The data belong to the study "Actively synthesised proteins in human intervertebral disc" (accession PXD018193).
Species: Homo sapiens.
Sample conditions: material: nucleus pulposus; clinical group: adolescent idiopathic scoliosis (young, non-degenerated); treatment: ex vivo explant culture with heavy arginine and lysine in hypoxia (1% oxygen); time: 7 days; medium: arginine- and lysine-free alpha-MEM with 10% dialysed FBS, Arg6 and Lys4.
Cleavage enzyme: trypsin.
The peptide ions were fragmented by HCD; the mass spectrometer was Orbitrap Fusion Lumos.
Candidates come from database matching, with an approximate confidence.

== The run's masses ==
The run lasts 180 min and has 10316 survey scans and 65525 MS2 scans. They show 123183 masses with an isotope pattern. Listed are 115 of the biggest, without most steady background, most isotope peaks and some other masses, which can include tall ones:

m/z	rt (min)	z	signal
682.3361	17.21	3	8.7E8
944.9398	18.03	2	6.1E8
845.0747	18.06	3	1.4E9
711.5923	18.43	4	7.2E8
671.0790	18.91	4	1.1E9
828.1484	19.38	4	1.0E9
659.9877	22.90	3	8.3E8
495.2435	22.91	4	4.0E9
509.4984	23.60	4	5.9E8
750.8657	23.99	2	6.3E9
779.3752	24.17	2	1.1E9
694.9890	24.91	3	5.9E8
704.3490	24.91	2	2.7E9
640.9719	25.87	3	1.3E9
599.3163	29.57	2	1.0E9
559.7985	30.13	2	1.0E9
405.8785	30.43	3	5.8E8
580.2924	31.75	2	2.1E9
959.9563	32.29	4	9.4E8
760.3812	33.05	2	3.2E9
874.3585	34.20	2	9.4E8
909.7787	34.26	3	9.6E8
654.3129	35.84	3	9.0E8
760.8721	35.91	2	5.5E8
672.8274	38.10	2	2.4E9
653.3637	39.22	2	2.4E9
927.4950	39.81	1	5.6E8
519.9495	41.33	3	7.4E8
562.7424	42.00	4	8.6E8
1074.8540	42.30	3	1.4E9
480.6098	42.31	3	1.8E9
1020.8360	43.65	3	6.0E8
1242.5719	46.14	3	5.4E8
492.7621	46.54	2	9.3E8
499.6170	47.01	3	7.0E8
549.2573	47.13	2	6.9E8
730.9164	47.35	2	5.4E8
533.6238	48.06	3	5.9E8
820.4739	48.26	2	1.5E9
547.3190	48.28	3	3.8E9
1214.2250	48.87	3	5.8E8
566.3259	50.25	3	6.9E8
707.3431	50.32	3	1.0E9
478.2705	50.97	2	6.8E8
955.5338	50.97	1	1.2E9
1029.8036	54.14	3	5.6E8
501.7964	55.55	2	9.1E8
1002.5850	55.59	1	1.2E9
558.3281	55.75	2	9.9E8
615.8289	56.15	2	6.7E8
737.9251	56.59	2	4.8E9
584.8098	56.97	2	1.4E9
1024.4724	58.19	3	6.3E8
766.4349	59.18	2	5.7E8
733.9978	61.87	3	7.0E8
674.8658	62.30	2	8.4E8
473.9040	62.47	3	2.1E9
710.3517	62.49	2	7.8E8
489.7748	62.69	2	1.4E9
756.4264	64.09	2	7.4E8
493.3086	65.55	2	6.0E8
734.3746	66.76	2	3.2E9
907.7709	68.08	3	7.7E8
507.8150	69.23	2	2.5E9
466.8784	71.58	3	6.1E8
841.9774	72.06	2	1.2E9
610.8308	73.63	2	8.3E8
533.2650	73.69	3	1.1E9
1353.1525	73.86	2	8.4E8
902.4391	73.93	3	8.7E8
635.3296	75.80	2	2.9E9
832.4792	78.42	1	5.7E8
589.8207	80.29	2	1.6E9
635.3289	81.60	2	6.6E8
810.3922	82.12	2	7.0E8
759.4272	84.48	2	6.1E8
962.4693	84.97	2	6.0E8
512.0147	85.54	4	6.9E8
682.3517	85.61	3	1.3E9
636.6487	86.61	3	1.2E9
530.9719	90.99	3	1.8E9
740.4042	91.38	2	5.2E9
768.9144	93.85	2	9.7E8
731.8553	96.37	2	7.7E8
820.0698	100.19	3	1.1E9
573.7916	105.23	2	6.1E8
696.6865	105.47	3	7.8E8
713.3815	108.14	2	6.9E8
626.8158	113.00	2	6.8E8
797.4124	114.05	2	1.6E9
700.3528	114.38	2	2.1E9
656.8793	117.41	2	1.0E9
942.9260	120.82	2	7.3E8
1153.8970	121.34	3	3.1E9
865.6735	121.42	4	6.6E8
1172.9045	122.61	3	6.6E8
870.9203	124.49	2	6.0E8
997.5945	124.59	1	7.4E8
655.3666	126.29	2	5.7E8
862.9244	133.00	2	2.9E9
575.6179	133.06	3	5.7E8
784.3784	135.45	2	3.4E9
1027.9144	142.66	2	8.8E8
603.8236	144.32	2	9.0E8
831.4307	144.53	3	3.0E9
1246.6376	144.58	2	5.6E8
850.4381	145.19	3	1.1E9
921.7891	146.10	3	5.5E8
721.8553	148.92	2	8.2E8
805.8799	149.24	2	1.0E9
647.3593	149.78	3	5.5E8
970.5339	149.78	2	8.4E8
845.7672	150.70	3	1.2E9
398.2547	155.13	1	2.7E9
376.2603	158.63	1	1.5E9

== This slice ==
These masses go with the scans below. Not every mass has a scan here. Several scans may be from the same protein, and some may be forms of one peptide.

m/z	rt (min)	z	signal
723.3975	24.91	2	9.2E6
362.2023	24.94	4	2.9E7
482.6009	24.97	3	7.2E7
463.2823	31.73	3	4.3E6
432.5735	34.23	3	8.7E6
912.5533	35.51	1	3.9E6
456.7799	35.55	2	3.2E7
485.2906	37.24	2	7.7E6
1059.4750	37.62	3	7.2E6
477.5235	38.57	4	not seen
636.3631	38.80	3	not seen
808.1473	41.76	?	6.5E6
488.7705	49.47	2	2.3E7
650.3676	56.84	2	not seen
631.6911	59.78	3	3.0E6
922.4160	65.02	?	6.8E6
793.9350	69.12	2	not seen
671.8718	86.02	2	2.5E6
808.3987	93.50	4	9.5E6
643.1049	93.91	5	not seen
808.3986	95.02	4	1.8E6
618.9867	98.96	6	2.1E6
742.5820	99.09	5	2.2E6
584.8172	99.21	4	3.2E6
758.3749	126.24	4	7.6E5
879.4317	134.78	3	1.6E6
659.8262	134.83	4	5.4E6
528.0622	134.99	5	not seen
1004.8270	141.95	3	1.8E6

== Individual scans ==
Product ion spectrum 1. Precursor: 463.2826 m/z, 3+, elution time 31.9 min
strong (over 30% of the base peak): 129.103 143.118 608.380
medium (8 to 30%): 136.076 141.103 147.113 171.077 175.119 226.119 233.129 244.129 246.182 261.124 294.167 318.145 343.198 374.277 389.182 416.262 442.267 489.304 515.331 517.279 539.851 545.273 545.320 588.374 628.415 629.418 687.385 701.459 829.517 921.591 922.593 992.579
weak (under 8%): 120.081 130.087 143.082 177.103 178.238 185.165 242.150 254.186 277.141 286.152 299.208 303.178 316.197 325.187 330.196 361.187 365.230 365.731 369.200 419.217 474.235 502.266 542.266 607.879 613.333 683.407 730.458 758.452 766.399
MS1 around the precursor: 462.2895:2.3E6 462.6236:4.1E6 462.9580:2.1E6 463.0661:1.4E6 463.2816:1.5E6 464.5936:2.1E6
Suggested sequence: [Carbamidomethyl]-LKPYGALVDKVK, leaning; LK[Carbamidomethyl]PYGALVDKVK, doubtful
Matched peaks for the first candidate:
a(1)	143.118
y(1)-H2O	129.103
y(5)	588.374
y(4)	489.304
y(8)	829.517
int PYGA	389.182
int VDK	343.198
b(2)-H2O++	141.103
y(3)	374.277
int PYG	318.145
Imm-Y	136.076
y(9)	992.579
int VDKV	442.267
y(6)	701.459
y(2)	246.182
y(10)++	545.320
b(6)	687.385
y(1)	147.113
b(2)	299.208
int PYGAL	502.266
int GAL	242.150
y(1)-NH3	130.087

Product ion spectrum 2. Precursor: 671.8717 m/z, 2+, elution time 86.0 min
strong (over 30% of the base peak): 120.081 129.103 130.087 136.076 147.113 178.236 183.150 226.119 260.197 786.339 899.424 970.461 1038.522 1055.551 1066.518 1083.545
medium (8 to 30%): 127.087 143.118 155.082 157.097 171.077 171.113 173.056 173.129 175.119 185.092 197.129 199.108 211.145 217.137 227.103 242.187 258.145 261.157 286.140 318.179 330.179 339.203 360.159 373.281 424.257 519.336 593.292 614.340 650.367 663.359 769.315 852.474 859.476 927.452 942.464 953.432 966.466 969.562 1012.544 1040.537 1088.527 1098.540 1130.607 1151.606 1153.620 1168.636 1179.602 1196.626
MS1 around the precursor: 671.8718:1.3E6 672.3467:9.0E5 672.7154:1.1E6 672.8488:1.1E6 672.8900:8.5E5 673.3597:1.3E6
Suggested sequence: [Carbamyl]-ENLDRDIALLK, fairly confident
Matched peaks:
b(8)	970.461
b(9)	1083.545
y(1)	147.113
y(1)-H2O	129.103
y(2)	260.197
a(9)	1055.551
y(1)-NH3	130.087
b(6)	786.339
b(7)	899.424
b(9)-NH3	1066.518
b(8)-NH3	953.432
a(8)	942.464
b(10)	1196.626
precursor-NH3++	663.359
a(10)	1168.636
b(1)	173.056
b(6)-NH3	769.315
b(10)-NH3	1179.602
y(3)	373.281
y(2)-H2O	242.187

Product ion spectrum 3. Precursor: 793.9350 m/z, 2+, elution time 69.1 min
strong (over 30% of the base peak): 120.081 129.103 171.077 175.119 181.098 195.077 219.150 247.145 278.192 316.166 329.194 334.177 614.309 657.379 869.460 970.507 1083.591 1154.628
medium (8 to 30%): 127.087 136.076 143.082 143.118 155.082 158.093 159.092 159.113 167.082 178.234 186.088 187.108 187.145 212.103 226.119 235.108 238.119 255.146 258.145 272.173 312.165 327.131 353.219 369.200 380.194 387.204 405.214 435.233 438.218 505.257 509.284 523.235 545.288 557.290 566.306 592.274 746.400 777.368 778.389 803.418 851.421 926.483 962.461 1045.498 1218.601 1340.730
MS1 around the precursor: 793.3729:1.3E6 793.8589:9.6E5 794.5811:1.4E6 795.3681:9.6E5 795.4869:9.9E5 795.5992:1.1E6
Suggested sequence: VFSVAITPDHLEPR[Label:13C(6)], confident
Matched peaks:
y(5)	657.379
y(2)	278.192
y(7)	869.460
b(3)-H2O	316.166
y(8)	970.507
Imm-F	120.081
y(10)	1154.628
a(2)	219.150
y(9)	1083.591
b(2)	247.145
b(3)	334.177
int SVA	258.145
y(12)	1340.730
int FSVA	405.214
y(7)++	435.233
int HLE	380.194
int PDHLE	592.274

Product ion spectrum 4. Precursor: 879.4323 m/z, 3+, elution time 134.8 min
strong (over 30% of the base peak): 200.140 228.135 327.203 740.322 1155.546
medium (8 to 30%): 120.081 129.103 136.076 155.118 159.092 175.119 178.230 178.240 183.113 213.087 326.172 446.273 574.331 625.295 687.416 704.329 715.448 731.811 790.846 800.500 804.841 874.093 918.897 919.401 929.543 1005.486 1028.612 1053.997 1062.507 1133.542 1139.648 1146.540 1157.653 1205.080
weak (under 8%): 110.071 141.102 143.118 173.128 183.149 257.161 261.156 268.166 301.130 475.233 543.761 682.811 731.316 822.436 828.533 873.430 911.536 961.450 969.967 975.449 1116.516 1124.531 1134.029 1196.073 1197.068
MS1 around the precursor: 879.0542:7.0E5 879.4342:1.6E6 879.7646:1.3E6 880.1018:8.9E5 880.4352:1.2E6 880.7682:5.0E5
Suggested sequence: NLVWNAGALHYSDEVEIIQGLTR and a calcium ion in place of two protons (+37.947 Da), position not fixed by the fragments, fairly confident
Matched peaks:
a(2)	200.140
b(2)	228.135
b(13)++	740.322
y(20)++	1155.546
b(3)	327.203
y(1)	175.119
y(7)	800.500
y(10)	1157.653
y(9)	1028.612
y(21)++	1205.080
b(16)++ isotope	919.401
Imm-Y	136.076
y(19)++	1062.507
y(8)	929.543
y(6)	687.416
b(14)++	804.841
b(16)++	918.897
Imm-W	159.092
y(5)	574.331
y(20)-H2O++	1146.540
b(13)-NH3++	731.811
y(19)-NH3++	1053.997
y(10)-H2O	1139.648
y(4)	446.273
y(18)++	1005.486
y(17)++	969.967
y(17)-NH3++	961.450
int WN	301.130
precursor-H2O+++	873.430
Imm-H	110.071
y(8)-H2O	911.536
b(13)-H2O++	731.316
b(20)++	1124.531
y(21)-H2O++	1196.073
b(17)++	975.449

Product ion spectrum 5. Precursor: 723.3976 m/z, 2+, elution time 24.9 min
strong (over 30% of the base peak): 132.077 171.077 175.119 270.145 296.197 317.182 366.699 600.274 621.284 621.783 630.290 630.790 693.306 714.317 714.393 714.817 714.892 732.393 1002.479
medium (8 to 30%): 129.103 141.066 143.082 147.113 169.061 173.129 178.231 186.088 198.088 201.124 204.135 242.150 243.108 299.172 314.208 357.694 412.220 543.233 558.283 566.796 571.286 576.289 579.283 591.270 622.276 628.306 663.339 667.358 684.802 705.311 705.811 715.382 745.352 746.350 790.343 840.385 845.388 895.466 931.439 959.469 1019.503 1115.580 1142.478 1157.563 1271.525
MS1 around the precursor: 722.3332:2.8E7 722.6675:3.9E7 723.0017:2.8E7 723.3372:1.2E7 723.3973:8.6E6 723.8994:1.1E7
Suggested sequence: LSIIATDHTYRR, confident
Matched peaks:
y(1)	175.119
b(3)-H2O	296.197
precursor-NH3++	714.892
y(5)	732.393
y(8)-NH3	1002.479
b(2)	201.124
b(3)	314.208
int HTYR	558.283
y(7)-NH3	931.439
a(2)	173.129
y(8)	1019.503
b(10)	1115.580
y(9)++	566.796

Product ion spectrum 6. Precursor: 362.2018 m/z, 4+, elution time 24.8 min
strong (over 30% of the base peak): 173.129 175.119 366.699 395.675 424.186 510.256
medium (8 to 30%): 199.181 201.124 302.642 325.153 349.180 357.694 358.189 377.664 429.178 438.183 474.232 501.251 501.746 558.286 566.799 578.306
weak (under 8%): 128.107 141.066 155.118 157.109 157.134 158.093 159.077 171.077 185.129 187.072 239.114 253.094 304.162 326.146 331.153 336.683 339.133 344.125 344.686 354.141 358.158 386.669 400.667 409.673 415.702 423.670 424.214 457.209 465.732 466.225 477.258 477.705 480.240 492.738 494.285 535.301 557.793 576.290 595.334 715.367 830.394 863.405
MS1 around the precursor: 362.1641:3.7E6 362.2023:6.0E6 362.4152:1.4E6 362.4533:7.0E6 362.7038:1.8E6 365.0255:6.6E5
Suggested sequence: unknown

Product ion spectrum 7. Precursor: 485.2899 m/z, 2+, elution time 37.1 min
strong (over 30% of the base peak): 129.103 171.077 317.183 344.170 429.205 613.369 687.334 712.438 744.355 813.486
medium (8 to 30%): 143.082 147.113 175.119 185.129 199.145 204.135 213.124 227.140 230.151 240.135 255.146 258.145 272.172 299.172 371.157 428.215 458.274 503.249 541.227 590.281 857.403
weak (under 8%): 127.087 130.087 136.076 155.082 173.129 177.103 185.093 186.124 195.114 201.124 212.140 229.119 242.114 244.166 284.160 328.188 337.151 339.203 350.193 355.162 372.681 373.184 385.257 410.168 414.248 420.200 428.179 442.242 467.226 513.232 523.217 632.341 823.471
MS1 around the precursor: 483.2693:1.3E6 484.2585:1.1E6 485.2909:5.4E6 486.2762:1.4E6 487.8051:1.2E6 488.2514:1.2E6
Suggested sequence: [Carbamidomethyl]-VTVEVIPR, fairly confident
Matched peaks:
a(1)	129.103
y(6)	712.438
y(7)	813.486
y(5)	613.369
b(2)-H2O	240.135
y(2)-NH3	255.146
y(2)	272.172
a(2)	230.151
y(1)	175.119
b(2)	258.145
y(3)	385.257
int VEV	328.188
b(3)-H2O	339.203

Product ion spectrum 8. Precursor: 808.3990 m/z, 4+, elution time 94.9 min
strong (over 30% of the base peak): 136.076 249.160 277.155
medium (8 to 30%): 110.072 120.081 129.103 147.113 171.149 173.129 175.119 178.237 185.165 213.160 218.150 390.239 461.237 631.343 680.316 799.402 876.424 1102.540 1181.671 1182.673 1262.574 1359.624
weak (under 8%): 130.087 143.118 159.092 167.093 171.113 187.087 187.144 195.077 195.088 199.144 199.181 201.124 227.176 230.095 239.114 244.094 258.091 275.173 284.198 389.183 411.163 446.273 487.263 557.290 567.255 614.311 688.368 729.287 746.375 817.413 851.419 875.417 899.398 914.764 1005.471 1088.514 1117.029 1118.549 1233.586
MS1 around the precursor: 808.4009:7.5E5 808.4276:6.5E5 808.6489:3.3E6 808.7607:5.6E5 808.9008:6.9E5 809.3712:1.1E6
Suggested sequence: YLIVVTDGH[Carbamidomethyl]PLEGYKEPC[Carbamidomethyl]GGLEDAVNEAK, doubtful; YLIVVTDGHPLEGYKE[Carbamidomethyl]PC[Carbamidomethyl]GGLEDAVNEAK, doubtful; YLIVVTDGHPLE[Carbamidomethyl]GYKEPC[Carbamidomethyl]GGLEDAVNEAK, doubtful
Matched peaks for the first candidate:
a(2)	249.160
Imm-Y	136.076
b(2)	277.155
y(13)	1359.624
int IV-CO	185.165
y(1)-H2O	129.103
int IV	213.160
b(3)	390.239
y(13)++	680.316
y(11)	1102.540
y(4)	461.237
y(6)	631.343
y(2)	218.150
Imm-H	110.072
int VV-CO	171.149
y(1)	147.113
y(12)	1262.574
y(6)-NH3	614.311
y(8)	875.417
int PC[Carbamidomethyl]	258.091
y(7)	746.375
y(2)-NH3	201.124
y(1)-NH3	130.087
int PC[Carbamidomethyl]-CO	230.095
int GL	171.113
int GL-CO	143.118
y(20)++	1088.514
int PLEGYK	688.368
int VV	199.144
int LI	227.176
y(25)+++	914.764
int LI-CO	199.181
int NE	244.094

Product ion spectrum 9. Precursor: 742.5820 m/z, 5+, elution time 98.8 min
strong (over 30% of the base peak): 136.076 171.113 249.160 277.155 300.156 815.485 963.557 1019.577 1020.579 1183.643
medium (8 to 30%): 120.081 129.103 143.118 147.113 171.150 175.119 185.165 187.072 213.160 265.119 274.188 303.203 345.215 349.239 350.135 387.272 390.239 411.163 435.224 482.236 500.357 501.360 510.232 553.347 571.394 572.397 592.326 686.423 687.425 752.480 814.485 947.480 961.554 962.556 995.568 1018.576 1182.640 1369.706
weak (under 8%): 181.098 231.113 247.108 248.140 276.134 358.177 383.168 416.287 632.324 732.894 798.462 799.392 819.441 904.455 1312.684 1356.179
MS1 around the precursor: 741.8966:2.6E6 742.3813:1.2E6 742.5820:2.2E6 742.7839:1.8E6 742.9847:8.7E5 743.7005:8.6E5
Suggested sequence: YLIVVTDGHPLEGYKEPC[Carbamidomethyl]GGLEDAVNEAKHLGVK as its M+1 isotope, fairly confident
Matched peaks:
Imm-Y	136.076
a(2)	249.160
b(2)	277.155
int LEG	300.156
y(1)-H2O	129.103
y(18)++	947.480
y(3)	303.203
y(9)	995.568
y(5)	553.347
y(1)	147.113
b(3)	390.239
int EGY	350.135
int TDGH	411.163
y(7)	752.480
y(4)	416.287

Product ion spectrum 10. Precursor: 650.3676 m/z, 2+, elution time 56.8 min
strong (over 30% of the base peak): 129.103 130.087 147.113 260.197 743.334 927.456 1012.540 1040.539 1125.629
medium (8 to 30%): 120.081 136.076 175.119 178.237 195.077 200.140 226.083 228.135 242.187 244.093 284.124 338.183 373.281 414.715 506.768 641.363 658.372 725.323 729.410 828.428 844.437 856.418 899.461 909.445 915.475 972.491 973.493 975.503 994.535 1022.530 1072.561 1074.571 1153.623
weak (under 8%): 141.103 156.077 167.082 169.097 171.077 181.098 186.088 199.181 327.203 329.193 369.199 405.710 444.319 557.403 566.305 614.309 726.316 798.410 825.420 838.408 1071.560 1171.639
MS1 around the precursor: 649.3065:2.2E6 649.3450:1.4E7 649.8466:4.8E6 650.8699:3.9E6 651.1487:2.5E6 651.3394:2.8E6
Relative to scan 2, the neutral mass is about 43.01 Da lighter. Recurring here: scan 2's y(1), y(2) and y(3). Shifted by that mass: that scan's b(6) to 743.334, b(7) to 856.418, b(8) to 927.456, b(9) to 1040.539, b(10) to 1153.623.
Suggested sequence: ENLDRDIALLK, fairly confident
Matched peaks:
b(9)	1040.539
b(8)	927.456
a(9)	1012.540
y(1)-H2O	129.103
y(1)	147.113
y(2)	260.197
y(1)-NH3	130.087
b(6)	743.334
a(10)	1125.629
b(10)	1153.623
int NL	228.135
int NL-CO	200.140
a(8)	899.461
b(7)	856.418
b(8)-H2O	909.445
b(9)-H2O	1022.530
a(7)	828.428
b(6)-H2O	725.323
precursor-H2O++	641.363
y(3)	373.281
y(2)-H2O	242.187
b(2)	244.093
b(2)-H2O	226.083
b(7)-H2O	838.408
y(4)	444.319
y(5)	557.403

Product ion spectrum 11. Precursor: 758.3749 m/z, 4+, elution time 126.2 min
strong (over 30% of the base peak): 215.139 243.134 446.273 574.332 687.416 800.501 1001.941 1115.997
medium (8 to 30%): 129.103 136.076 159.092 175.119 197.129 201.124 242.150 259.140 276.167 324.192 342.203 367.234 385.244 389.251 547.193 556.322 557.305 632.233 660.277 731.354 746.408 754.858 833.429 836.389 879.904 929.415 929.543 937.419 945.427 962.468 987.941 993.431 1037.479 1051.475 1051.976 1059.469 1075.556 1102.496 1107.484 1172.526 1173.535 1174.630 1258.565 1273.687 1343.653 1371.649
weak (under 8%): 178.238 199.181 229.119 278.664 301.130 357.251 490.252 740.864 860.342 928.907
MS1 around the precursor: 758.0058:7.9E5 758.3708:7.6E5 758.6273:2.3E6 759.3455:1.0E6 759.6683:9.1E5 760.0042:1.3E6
Relative to scan 4, the neutral mass is about 394.20 Da heavier. Recurring here: scan 4's y(1), y(4), y(5), y(6), y(7) and y(8). Shifted by that mass, divided by the ion's charge: scan 4's b(13)++ to 937.419 (b(16)++ here), b(14)++ to 1001.941 (b(17)++ here), b(16)++ to 1115.997 (b(19)++ here).
Suggested sequence: C[Carbamidomethyl]DRN[Deamidated]LVWNAGALHYSDEVEIIQGLTR, confident
Matched peaks:
y(5)	574.332
y(4)	446.273
y(6)	687.416
b(17)++	1001.941
b(19)++	1115.997
int EI	243.134
y(7)	800.501
int LT	215.139
b(16)++	937.419
b(18)++ isotope	1051.976
y(8)	929.543
b(12)	1371.649
b(13)++	754.858
Imm-W	159.092
y(1)	175.119
Imm-Y	136.076
b(18)++	1051.475
y(5)-NH3	557.305
int VEI	342.203
b(7)	945.427
b(14)++	836.389
b(5)	660.277
y(2)	276.167
b(17)-NH3++	993.431
y(5)-H2O	556.322
b(11)	1258.565
b(19)-NH3++	1107.484
int LT-H2O	197.129
b(16)-NH3++ isotope	929.415
int VEI-H2O	324.192
int IQ	242.150
a(12)	1343.653
b(15)++	879.904
b(4)	547.193
b(8)	1059.469
y(3)	389.251
y(2)-NH3	259.140
int N[Deamidated]L-CO	201.124
int WN	301.130
y(5)-H2O++	278.664
int N[Deamidated]L	229.119
b(16)-NH3++	928.907

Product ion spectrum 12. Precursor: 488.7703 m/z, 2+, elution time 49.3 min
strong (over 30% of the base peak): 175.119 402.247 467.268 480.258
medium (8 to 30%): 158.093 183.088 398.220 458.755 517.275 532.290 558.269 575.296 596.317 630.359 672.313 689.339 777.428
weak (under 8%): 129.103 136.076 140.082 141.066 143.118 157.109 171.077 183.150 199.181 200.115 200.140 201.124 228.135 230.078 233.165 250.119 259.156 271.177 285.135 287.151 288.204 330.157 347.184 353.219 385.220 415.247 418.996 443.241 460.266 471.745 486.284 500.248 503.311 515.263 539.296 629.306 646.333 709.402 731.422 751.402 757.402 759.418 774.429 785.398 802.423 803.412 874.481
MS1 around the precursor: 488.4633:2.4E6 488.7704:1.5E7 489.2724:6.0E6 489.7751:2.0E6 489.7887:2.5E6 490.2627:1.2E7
Suggested sequence: [Carbamyl]-RFIDNLR, fairly confident
Matched peaks:
precursor-NH3++	480.258
y(3)	402.247
y(1)	175.119
b(4)	575.296
y(4)	517.275
y(6)	777.428
b(4)-NH3	558.269
b(5)	689.339
y(5)	630.359
b(5)-NH3	672.313
y(1)-NH3	158.093
b(1)	200.115
b(3)	460.266
a(6)	774.429
y(3)-NH3	385.220
b(2)-NH3	330.157
y(2)-NH3	271.177
y(2)	288.204
b(6)	802.423
b(6)-NH3	785.398
y(4)-NH3	500.248
y(6)-H2O	759.418
b(3)-NH3	443.241
int NL-CO	200.140
y(1)-H2O	157.109
int NL	228.135
b(2)	347.184
int DN	230.078

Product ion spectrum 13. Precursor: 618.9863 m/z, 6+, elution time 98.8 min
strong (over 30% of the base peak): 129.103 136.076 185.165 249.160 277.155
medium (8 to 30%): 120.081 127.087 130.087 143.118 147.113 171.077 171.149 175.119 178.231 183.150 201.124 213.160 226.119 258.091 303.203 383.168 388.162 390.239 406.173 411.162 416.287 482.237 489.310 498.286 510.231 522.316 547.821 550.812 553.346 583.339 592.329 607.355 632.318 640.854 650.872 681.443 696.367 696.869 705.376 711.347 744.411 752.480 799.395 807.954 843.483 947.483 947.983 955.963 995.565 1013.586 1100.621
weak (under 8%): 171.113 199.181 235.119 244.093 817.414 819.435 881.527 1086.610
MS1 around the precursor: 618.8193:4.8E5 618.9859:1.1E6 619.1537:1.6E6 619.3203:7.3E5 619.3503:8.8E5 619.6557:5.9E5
Suggested sequence: YLIVVTDGHPLEGYKEPC[Carbamidomethyl]GGLEDAVNEAKHLGVK as its M+1 isotope, fairly confident
Matched peaks:
a(2)	249.160
Imm-Y	136.076
b(2)	277.155
y(1)-H2O	129.103
int IV-CO	185.165
y(3)	303.203
y(9)	995.565
y(5)	553.346
b(3)	390.239
y(1)	147.113
int GL-CO	143.118
b(17)-NH3++	947.983
int IV	213.160
y(13)++	705.376
int C[Carbamidomethyl]GGL	388.162
y(9)++	498.286
y(10)++	547.821
y(4)	416.287
y(7)	752.480
y(12)++	640.854
int TDGH	411.162
y(18)++	947.483
y(11)++	583.339
y(6)	681.443
y(13)-H2O++ isotope	696.869
int VT	201.124
y(13)-H2O++	696.367
int PC[Carbamidomethyl]	258.091
y(1)-NH3	130.087
b(4)	489.310
y(8)	881.527
int HP	235.119
int NE	244.093
int GL	171.113

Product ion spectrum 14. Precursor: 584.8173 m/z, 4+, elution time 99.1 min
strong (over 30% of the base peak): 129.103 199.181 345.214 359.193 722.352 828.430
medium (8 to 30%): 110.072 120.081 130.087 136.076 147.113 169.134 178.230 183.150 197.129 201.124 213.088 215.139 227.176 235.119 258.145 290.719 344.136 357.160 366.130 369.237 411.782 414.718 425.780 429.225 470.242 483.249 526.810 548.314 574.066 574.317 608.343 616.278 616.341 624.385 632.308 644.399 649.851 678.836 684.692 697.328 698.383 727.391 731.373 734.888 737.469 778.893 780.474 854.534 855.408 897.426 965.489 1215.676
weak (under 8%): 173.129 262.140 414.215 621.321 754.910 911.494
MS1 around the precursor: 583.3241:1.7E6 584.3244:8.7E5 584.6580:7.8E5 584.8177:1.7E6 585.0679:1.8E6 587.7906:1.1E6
Suggested sequence: [Carbamyl]-LKRPIELSDYIHPVC[Carbamidomethyl]LPDK, tentative
Matched peaks:
y(7)	828.430
a(1)	129.103
y(3)	359.193
y(12)++	722.352
y(7)++	414.718
Imm-Y	136.076
y(6)	731.373
y(8)++	483.249
y(18)+++	727.391
y(5)	632.308
y(1)	147.113
int PVC[Carbamidomethyl]	357.160
y(8)	965.489
int PVC[Carbamidomethyl]L	470.242
y(1)-NH3	130.087
Imm-H	110.072
int HP	235.119
y(17)+++	684.692
int SDY	366.130
y(11)++	678.836
int PD	213.088
int PV-CO	169.134
y(13)++	778.893
b(9)++	548.314
b(6)	780.474
int LS	201.124
int PV	197.129
y(10)++	621.321
b(12)++	754.910
int LS-CO	173.129
y(2)	262.140
int YIH	414.215

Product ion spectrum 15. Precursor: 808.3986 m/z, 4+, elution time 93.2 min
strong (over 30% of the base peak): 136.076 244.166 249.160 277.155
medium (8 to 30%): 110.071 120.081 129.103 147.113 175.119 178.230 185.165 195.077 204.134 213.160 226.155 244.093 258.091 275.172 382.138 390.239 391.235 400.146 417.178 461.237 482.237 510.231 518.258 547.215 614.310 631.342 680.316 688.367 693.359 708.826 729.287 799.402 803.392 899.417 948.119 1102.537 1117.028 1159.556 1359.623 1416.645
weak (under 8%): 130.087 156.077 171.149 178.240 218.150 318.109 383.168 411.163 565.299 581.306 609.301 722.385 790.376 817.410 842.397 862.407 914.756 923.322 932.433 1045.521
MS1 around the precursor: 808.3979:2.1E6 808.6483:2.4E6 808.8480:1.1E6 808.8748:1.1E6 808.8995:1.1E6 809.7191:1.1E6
Suggested sequence: YLIVVTDGHPLEGYKEPC[Carbamidomethyl]GGLEDAVNE[Carbamidomethyl]AK, tentative; YLIVVTDGHPLEGYKEPC[Carbamidomethyl]GGLED[Carbamidomethyl]AVNEAK, doubtful
Matched peaks for the first candidate:
a(2)	249.160
Imm-Y	136.076
b(2)	277.155
y(1)-H2O	129.103
int IV-CO	185.165
int IV	213.160
b(3)	390.239
y(13)++	708.826
y(4)	518.258
y(6)	688.367
y(13)	1416.645
y(20)++	1117.028
y(10)	1102.537
y(1)	147.113
Imm-H	110.071
int PC[Carbamidomethyl]	258.091
y(11)	1159.556
y(7)	803.392
y(2)	218.150
y(25)+++	914.756
y(1)-NH3	130.087
int TDGH	411.163
y(8)	932.433
y(9)	1045.521

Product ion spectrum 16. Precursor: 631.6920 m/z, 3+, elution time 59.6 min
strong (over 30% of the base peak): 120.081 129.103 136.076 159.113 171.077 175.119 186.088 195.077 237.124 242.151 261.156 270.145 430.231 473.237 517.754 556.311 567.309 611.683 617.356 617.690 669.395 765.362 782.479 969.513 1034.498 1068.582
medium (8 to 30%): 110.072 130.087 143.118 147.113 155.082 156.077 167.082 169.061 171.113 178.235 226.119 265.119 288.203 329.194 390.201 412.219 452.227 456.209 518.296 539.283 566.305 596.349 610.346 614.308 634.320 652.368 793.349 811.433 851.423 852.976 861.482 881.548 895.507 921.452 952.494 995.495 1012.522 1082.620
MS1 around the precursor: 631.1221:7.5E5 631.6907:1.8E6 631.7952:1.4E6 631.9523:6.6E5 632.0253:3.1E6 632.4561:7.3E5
Suggested sequence: KGLEQLLVGGSHLK[Carbamyl]ENK, tentative
Matched peaks:
y(1)-H2O	129.103
b(6)	669.395
b(7)	782.479
b(5)	556.311
y(2)	261.156
b(5)-NH3++	270.145
y(1)	147.113
y(9)-NH3	995.495
y(1)-NH3	130.087
Imm-H	110.072
b(8)	881.548
b(11)	1082.620
y(3)	390.201
y(9)	1012.522
b(6)-NH3	652.368
b(12)++	610.346
b(5)-NH3	539.283

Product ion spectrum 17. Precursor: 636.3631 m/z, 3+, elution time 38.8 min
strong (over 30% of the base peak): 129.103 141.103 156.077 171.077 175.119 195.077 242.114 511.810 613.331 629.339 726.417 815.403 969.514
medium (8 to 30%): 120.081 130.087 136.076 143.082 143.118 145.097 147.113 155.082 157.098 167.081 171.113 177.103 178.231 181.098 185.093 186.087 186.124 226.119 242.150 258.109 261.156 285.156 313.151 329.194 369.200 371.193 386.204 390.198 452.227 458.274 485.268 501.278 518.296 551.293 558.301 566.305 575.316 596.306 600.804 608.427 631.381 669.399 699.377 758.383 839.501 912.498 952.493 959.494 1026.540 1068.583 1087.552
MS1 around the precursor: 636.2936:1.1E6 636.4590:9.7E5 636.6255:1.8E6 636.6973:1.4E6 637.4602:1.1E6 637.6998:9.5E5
Suggested sequence: [Carbamidomethyl]-KGLEQLLVGGSHLKENK, tentative; K[Carbamidomethyl]GLEQLLVGGSHLKENK, doubtful; KGLE[Carbamidomethyl]QLLVGGSHLKENK, doubtful
Matched peaks for the first candidate:
y(1)-H2O	129.103
y(9)	969.514
b(6)	726.417
b(5)	613.331
y(10)	1068.583
b(7)	839.501
b(2)-NH3	226.119
y(1)	147.113
y(2)	261.156
b(1)	186.124
y(1)-NH3	130.087
y(5)	631.381
y(4)	518.296
b(4)	485.268
y(9)-NH3	952.493
int LEQ	371.193
b(5)-NH3	596.306
y(3)	390.198
y(8)	912.498

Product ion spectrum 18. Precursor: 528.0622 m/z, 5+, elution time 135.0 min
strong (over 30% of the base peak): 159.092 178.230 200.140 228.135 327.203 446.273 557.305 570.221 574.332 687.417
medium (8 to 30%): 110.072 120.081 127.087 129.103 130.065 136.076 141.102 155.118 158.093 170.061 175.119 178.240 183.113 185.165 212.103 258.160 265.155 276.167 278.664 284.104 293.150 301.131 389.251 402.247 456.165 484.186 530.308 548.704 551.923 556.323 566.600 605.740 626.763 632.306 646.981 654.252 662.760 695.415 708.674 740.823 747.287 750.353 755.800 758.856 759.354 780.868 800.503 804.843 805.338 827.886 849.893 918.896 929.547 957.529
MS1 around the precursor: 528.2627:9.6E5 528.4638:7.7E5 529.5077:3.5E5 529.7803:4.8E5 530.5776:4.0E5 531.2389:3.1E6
The same neutral mass as scan 4, at another charge and at about the same time. The peaks in common include scan 4's b(14)++, b(16)++, y(1), y(4), y(5), y(6), y(7) and y(8).
Suggested sequence: NLVWNAGALHYSDEVEIIQGLTR plus a calcium ion in place of two protons (+37.947 Da), site not determined, fairly confident
Matched peaks:
a(2)	200.140
y(5)	574.332
y(4)	446.273
b(2)	228.135
y(6)	687.417
Imm-W	159.092
y(5)-NH3	557.305
b(3)	327.203
b(14)++ isotope	805.338
y(1)	175.119
y(7)	800.503
y(13)++	780.868
Imm-Y	136.076
y(17)+++	646.981
int WN	301.131
y(8)	929.547
b(14)++	804.843
y(14)+++	566.600
y(19)+++	708.674
y(5)-H2O++	278.664
y(5)-H2O	556.323
y(2)	276.167
y(1)-NH3	158.093
Imm-H	110.072
y(2)-H2O	258.160
y(3)	389.251
b(16)++	918.896

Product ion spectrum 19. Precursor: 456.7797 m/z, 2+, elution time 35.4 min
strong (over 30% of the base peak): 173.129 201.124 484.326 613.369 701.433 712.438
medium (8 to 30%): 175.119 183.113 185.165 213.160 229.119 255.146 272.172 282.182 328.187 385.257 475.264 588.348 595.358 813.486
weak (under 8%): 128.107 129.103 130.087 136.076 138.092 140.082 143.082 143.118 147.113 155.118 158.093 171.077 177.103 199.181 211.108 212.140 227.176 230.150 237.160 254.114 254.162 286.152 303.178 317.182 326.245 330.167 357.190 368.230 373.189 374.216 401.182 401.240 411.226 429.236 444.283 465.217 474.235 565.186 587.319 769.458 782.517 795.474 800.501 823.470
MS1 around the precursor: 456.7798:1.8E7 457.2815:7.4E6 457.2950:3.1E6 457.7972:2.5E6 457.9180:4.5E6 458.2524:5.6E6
Against scan 7, the neutral mass is about 57.02 Da lighter. The peaks in common include scan 7's y(1), y(2), y(3), y(5), y(6) and y(7). Shifted by that mass: scan 7's b(2) to 201.124.
Suggested sequence: VTVEVIPR, confident
Matched peaks:
y(5)	613.369
y(6)	712.438
y(4)	484.326
a(2)	173.129
b(2)	201.124
y(2)	272.172
y(7)	813.486
y(2)-NH3	255.146
b(2)-H2O	183.113
int VI-CO	185.165
int VE	229.119
y(3)	385.257
int VI	213.160
y(1)	175.119
y(5)-H2O	595.358
b(3)-H2O	282.182
int VEV	328.187
int TVE	330.167
b(4)	429.236
y(3)-NH3	368.230
y(7)-H2O	795.474
y(1)-NH3	158.093
b(4)-H2O	411.226
int VE-H2O	211.108
a(4)	401.240
y(2)-H2O	254.162

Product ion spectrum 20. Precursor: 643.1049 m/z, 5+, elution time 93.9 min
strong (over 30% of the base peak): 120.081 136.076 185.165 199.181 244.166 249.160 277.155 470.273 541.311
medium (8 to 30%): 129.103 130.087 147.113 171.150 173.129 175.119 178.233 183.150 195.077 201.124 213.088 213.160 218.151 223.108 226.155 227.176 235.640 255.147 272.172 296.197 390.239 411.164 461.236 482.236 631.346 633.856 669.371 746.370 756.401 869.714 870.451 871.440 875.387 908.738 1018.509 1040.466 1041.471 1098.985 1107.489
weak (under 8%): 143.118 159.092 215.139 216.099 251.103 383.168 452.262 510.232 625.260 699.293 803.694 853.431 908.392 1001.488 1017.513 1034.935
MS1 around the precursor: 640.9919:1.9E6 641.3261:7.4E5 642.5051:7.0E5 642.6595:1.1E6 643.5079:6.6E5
Suggested sequence: YLIVVTDGHPLEGYKEPC[Carbamidomethyl]GGLEDAVNEAK + a calcium ion in place of two protons (+37.947 Da) (site open), tentative
Matched peaks:
Imm-Y	136.076
a(2)	249.160
b(2)	277.155
y(1)-H2O	129.103
y(20)++	1107.489
y(1)	147.113
y(2)	218.151
y(24)+++	875.387
y(4)	461.236
y(6)	631.346
y(20)-NH3++	1098.985
y(2)-NH3	201.124
y(1)-NH3	130.087
y(7)	746.370
int TDGH	411.164
b(3)	390.239
y(13)++	699.293

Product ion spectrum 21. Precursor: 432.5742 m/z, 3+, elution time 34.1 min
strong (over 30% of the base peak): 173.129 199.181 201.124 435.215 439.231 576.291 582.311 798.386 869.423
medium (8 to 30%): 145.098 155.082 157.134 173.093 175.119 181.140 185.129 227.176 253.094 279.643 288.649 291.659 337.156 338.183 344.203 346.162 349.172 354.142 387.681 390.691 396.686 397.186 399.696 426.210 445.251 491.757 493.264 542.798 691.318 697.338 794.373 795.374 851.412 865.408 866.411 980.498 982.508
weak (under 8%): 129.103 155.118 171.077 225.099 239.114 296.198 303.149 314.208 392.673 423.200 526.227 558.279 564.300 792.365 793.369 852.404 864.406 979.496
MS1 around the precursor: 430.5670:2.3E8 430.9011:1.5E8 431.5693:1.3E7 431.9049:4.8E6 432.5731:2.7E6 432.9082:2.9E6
Relative to scan 5, this peptide measures about 150.08 Da lighter. The peaks in common include that scan's b(2) and b(3). Shifted by that mass, divided by the ion's charge: that scan's y(5) to 582.311 (y(4) here), y(8) to 869.423 (y(7) here), y(9)++ to 491.757 (y(8)++ here).
Suggested sequence: LSIIATDHTYR[Label:13C(6)], confident
Matched peaks:
a(2)	173.129
y(7)	869.423
y(4)	582.311
b(2)	201.124
y(6)	798.386
int II-CO	199.181
y(7)++	435.215
y(8)	982.508
y(6)++	399.696
y(5)	697.338
y(3)	445.251
int AT-CO	145.098
y(8)++	491.757
int IA-CO	157.134
y(7)-H2O++	426.210
y(4)++	291.659
int IA	185.129
int DH	253.094
y(1)	181.140
int II	227.176
int AT	173.093
y(7)-H2O	851.412
int AT-H2O	155.082
y(5)++	349.172
y(2)	344.203
int TDH	354.142
y(6)-H2O++	390.691
b(3)	314.208
int HT	239.114
b(3)-H2O	296.198
y(7)-NH3	852.404
int DH-CO	225.099
y(4)-H2O	564.300

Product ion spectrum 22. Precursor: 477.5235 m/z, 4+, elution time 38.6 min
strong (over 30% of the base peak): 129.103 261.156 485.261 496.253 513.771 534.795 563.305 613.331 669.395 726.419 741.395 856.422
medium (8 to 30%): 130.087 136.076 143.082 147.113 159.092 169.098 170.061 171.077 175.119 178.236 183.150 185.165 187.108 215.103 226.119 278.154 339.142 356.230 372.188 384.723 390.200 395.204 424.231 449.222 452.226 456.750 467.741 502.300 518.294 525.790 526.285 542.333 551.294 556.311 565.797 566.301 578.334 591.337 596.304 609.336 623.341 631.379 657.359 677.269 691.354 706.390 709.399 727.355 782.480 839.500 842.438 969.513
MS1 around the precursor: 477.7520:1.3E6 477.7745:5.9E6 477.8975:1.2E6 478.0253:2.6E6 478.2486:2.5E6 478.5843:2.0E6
Suggested sequence: not identified

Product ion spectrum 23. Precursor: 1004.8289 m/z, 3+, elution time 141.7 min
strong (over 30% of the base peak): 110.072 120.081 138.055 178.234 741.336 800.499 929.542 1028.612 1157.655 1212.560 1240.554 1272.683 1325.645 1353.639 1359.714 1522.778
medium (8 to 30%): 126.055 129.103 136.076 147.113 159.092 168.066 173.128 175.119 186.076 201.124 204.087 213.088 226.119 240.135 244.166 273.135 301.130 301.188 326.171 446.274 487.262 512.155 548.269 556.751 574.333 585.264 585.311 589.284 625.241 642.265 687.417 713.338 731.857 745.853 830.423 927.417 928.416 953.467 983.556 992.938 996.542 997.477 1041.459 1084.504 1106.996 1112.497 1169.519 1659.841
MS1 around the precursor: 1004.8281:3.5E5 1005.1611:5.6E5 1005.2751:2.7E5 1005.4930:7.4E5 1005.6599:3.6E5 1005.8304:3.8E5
Compared with scan 11, the neutral mass is about 18.01 Da lighter. The peaks in common include scan 11's y(1), y(4), y(5), y(6), y(7) and y(8). Moved by the same mass: scan 11's b(5) to 642.265, b(7) to 927.417, b(8) to 1041.459, b(11) to 1240.554, b(12) to 1353.639.
Suggested sequence: C[Pyro-carbamidomethyl]DRNLVWNAGALHYSDEVEIIQGLTR, leaning
Matched peaks:
b(12)	1353.639
y(12)	1359.714
a(12)	1325.645
Imm-H	110.072
b(11)	1240.554
y(13)	1522.778
y(8)	929.542
b(6)	741.336
y(10)	1157.655
a(11)	1212.560
y(11)	1272.683
y(7)	800.499
y(9)	1028.612
y(1)	175.119
b(16)++	928.416
Imm-Y	136.076
int WN	301.130
b(13)++	745.853
b(7)	927.417
b(8)	1041.459
b(10)	1169.519
y(6)	687.417
b(17)++	992.938
y(14)	1659.841
y(5)	574.333
y(14)++	830.423
b(9)++	556.751
y(4)	446.274
int WN-CO	273.135
b(5)-NH3	625.241
b(9)	1112.497
b(10)++	585.264
a(6)	713.338
b(19)++	1106.996
Imm-W	159.092
b(5)	642.265
b(4)-NH3	512.155
a(9)	1084.504

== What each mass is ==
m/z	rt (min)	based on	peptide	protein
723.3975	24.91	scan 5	LSIIATDHTYRR	COL6A1
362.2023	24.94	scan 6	unlabelled	-
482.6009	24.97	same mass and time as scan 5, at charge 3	LSIIATDHTYRR	COL6A1
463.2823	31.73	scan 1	[Carbamidomethyl]-LKPYGALVDKVK (uncertain)	COL6A1, if the peptide is right
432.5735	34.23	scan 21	LSIIATDHTYR[Label:13C(6)]	COL6A1
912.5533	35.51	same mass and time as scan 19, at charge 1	VTVEVIPR	F2 of Bos taurus, a contaminant
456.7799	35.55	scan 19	VTVEVIPR	F2 of Bos taurus, a contaminant
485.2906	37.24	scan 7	[Carbamidomethyl]-VTVEVIPR	F2 of Bos taurus, a contaminant
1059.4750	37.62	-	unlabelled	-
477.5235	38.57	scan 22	unlabelled	-
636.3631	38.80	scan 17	[Carbamidomethyl]-KGLEQLLVGGSHLKENK (uncertain)	COL6A1, if the peptide is right
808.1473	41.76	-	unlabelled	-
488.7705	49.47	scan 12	[Carbamyl]-RFIDNLR	COL6A1
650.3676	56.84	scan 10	ENLDRDIALLK	F2 of Bos taurus, a contaminant
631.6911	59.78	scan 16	KGLEQLLVGGSHLK[Carbamyl]ENK (uncertain)	COL6A1, if the peptide is right
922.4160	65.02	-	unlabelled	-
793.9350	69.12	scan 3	VFSVAITPDHLEPR[Label:13C(6)]	COL6A1
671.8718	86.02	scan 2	[Carbamyl]-ENLDRDIALLK	F2 of Bos taurus, a contaminant
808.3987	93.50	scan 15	YLIVVTDGHPLEGYKEPC[Carbamidomethyl]GGLEDAVNE[Carbamidomethyl]AK (only a guess)	COL6A1, if the peptide is right
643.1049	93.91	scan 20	YLIVVTDGHPLEGYKEPC[Carbamidomethyl]GGLEDAVNEAK with a calcium ion in place of two protons (+37.947 Da); the site is not settled (only a guess)	COL6A1, if the peptide is right
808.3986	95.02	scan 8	YLIVVTDGH[Carbamidomethyl]PLEGYKEPC[Carbamidomethyl]GGLEDAVNEAK (only a guess)	COL6A1, if the peptide is right
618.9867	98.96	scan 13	YLIVVTDGHPLEGYKEPC[Carbamidomethyl]GGLEDAVNEAKHLGVK as its M+1 isotope	COL6A1
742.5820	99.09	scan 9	YLIVVTDGHPLEGYKEPC[Carbamidomethyl]GGLEDAVNEAKHLGVK as its M+1 isotope	COL6A1
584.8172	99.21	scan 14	[Carbamyl]-LKRPIELSDYIHPVC[Carbamidomethyl]LPDK (uncertain)	F2 of Bos taurus, a contaminant, if the peptide is right
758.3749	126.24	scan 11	C[Carbamidomethyl]DRN[Deamidated]LVWNAGALHYSDEVEIIQGLTR	COL6A1
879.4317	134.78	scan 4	NLVWNAGALHYSDEVEIIQGLTR with a calcium ion in place of two protons (+37.947 Da) (unlocalised)	COL6A1
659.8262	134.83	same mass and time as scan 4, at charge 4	NLVWNAGALHYSDEVEIIQGLTR + a calcium ion in place of two protons (+37.947 Da) (site open)	COL6A1
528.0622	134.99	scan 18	NLVWNAGALHYSDEVEIIQGLTR with a calcium ion in place of two protons (+37.947 Da) (unlocalised)	COL6A1
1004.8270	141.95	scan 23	C[Pyro-carbamidomethyl]DRNLVWNAGALHYSDEVEIIQGLTR (uncertain)	COL6A1, if the peptide is right

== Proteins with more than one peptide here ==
- Scans 2, 7, 10 and 19: 2 peptides of Prothrombin (F2, P00735, Bos taurus), a common contaminant. These scans cover residues 192-199 and 460-470 of its 625 residues. Scan 14 may belong here too.
- Scans 3, 4, 5, 9, 11, 12, 13, 18 and 21: 7 peptides of Collagen alpha-1(VI) chain (COL6A1, P12109). These scans cover residues 68-74, 80-105 and 152-211 of its 1028 residues. Scans 1, 8, 15, 16, 17, 20 and 23 may belong here too.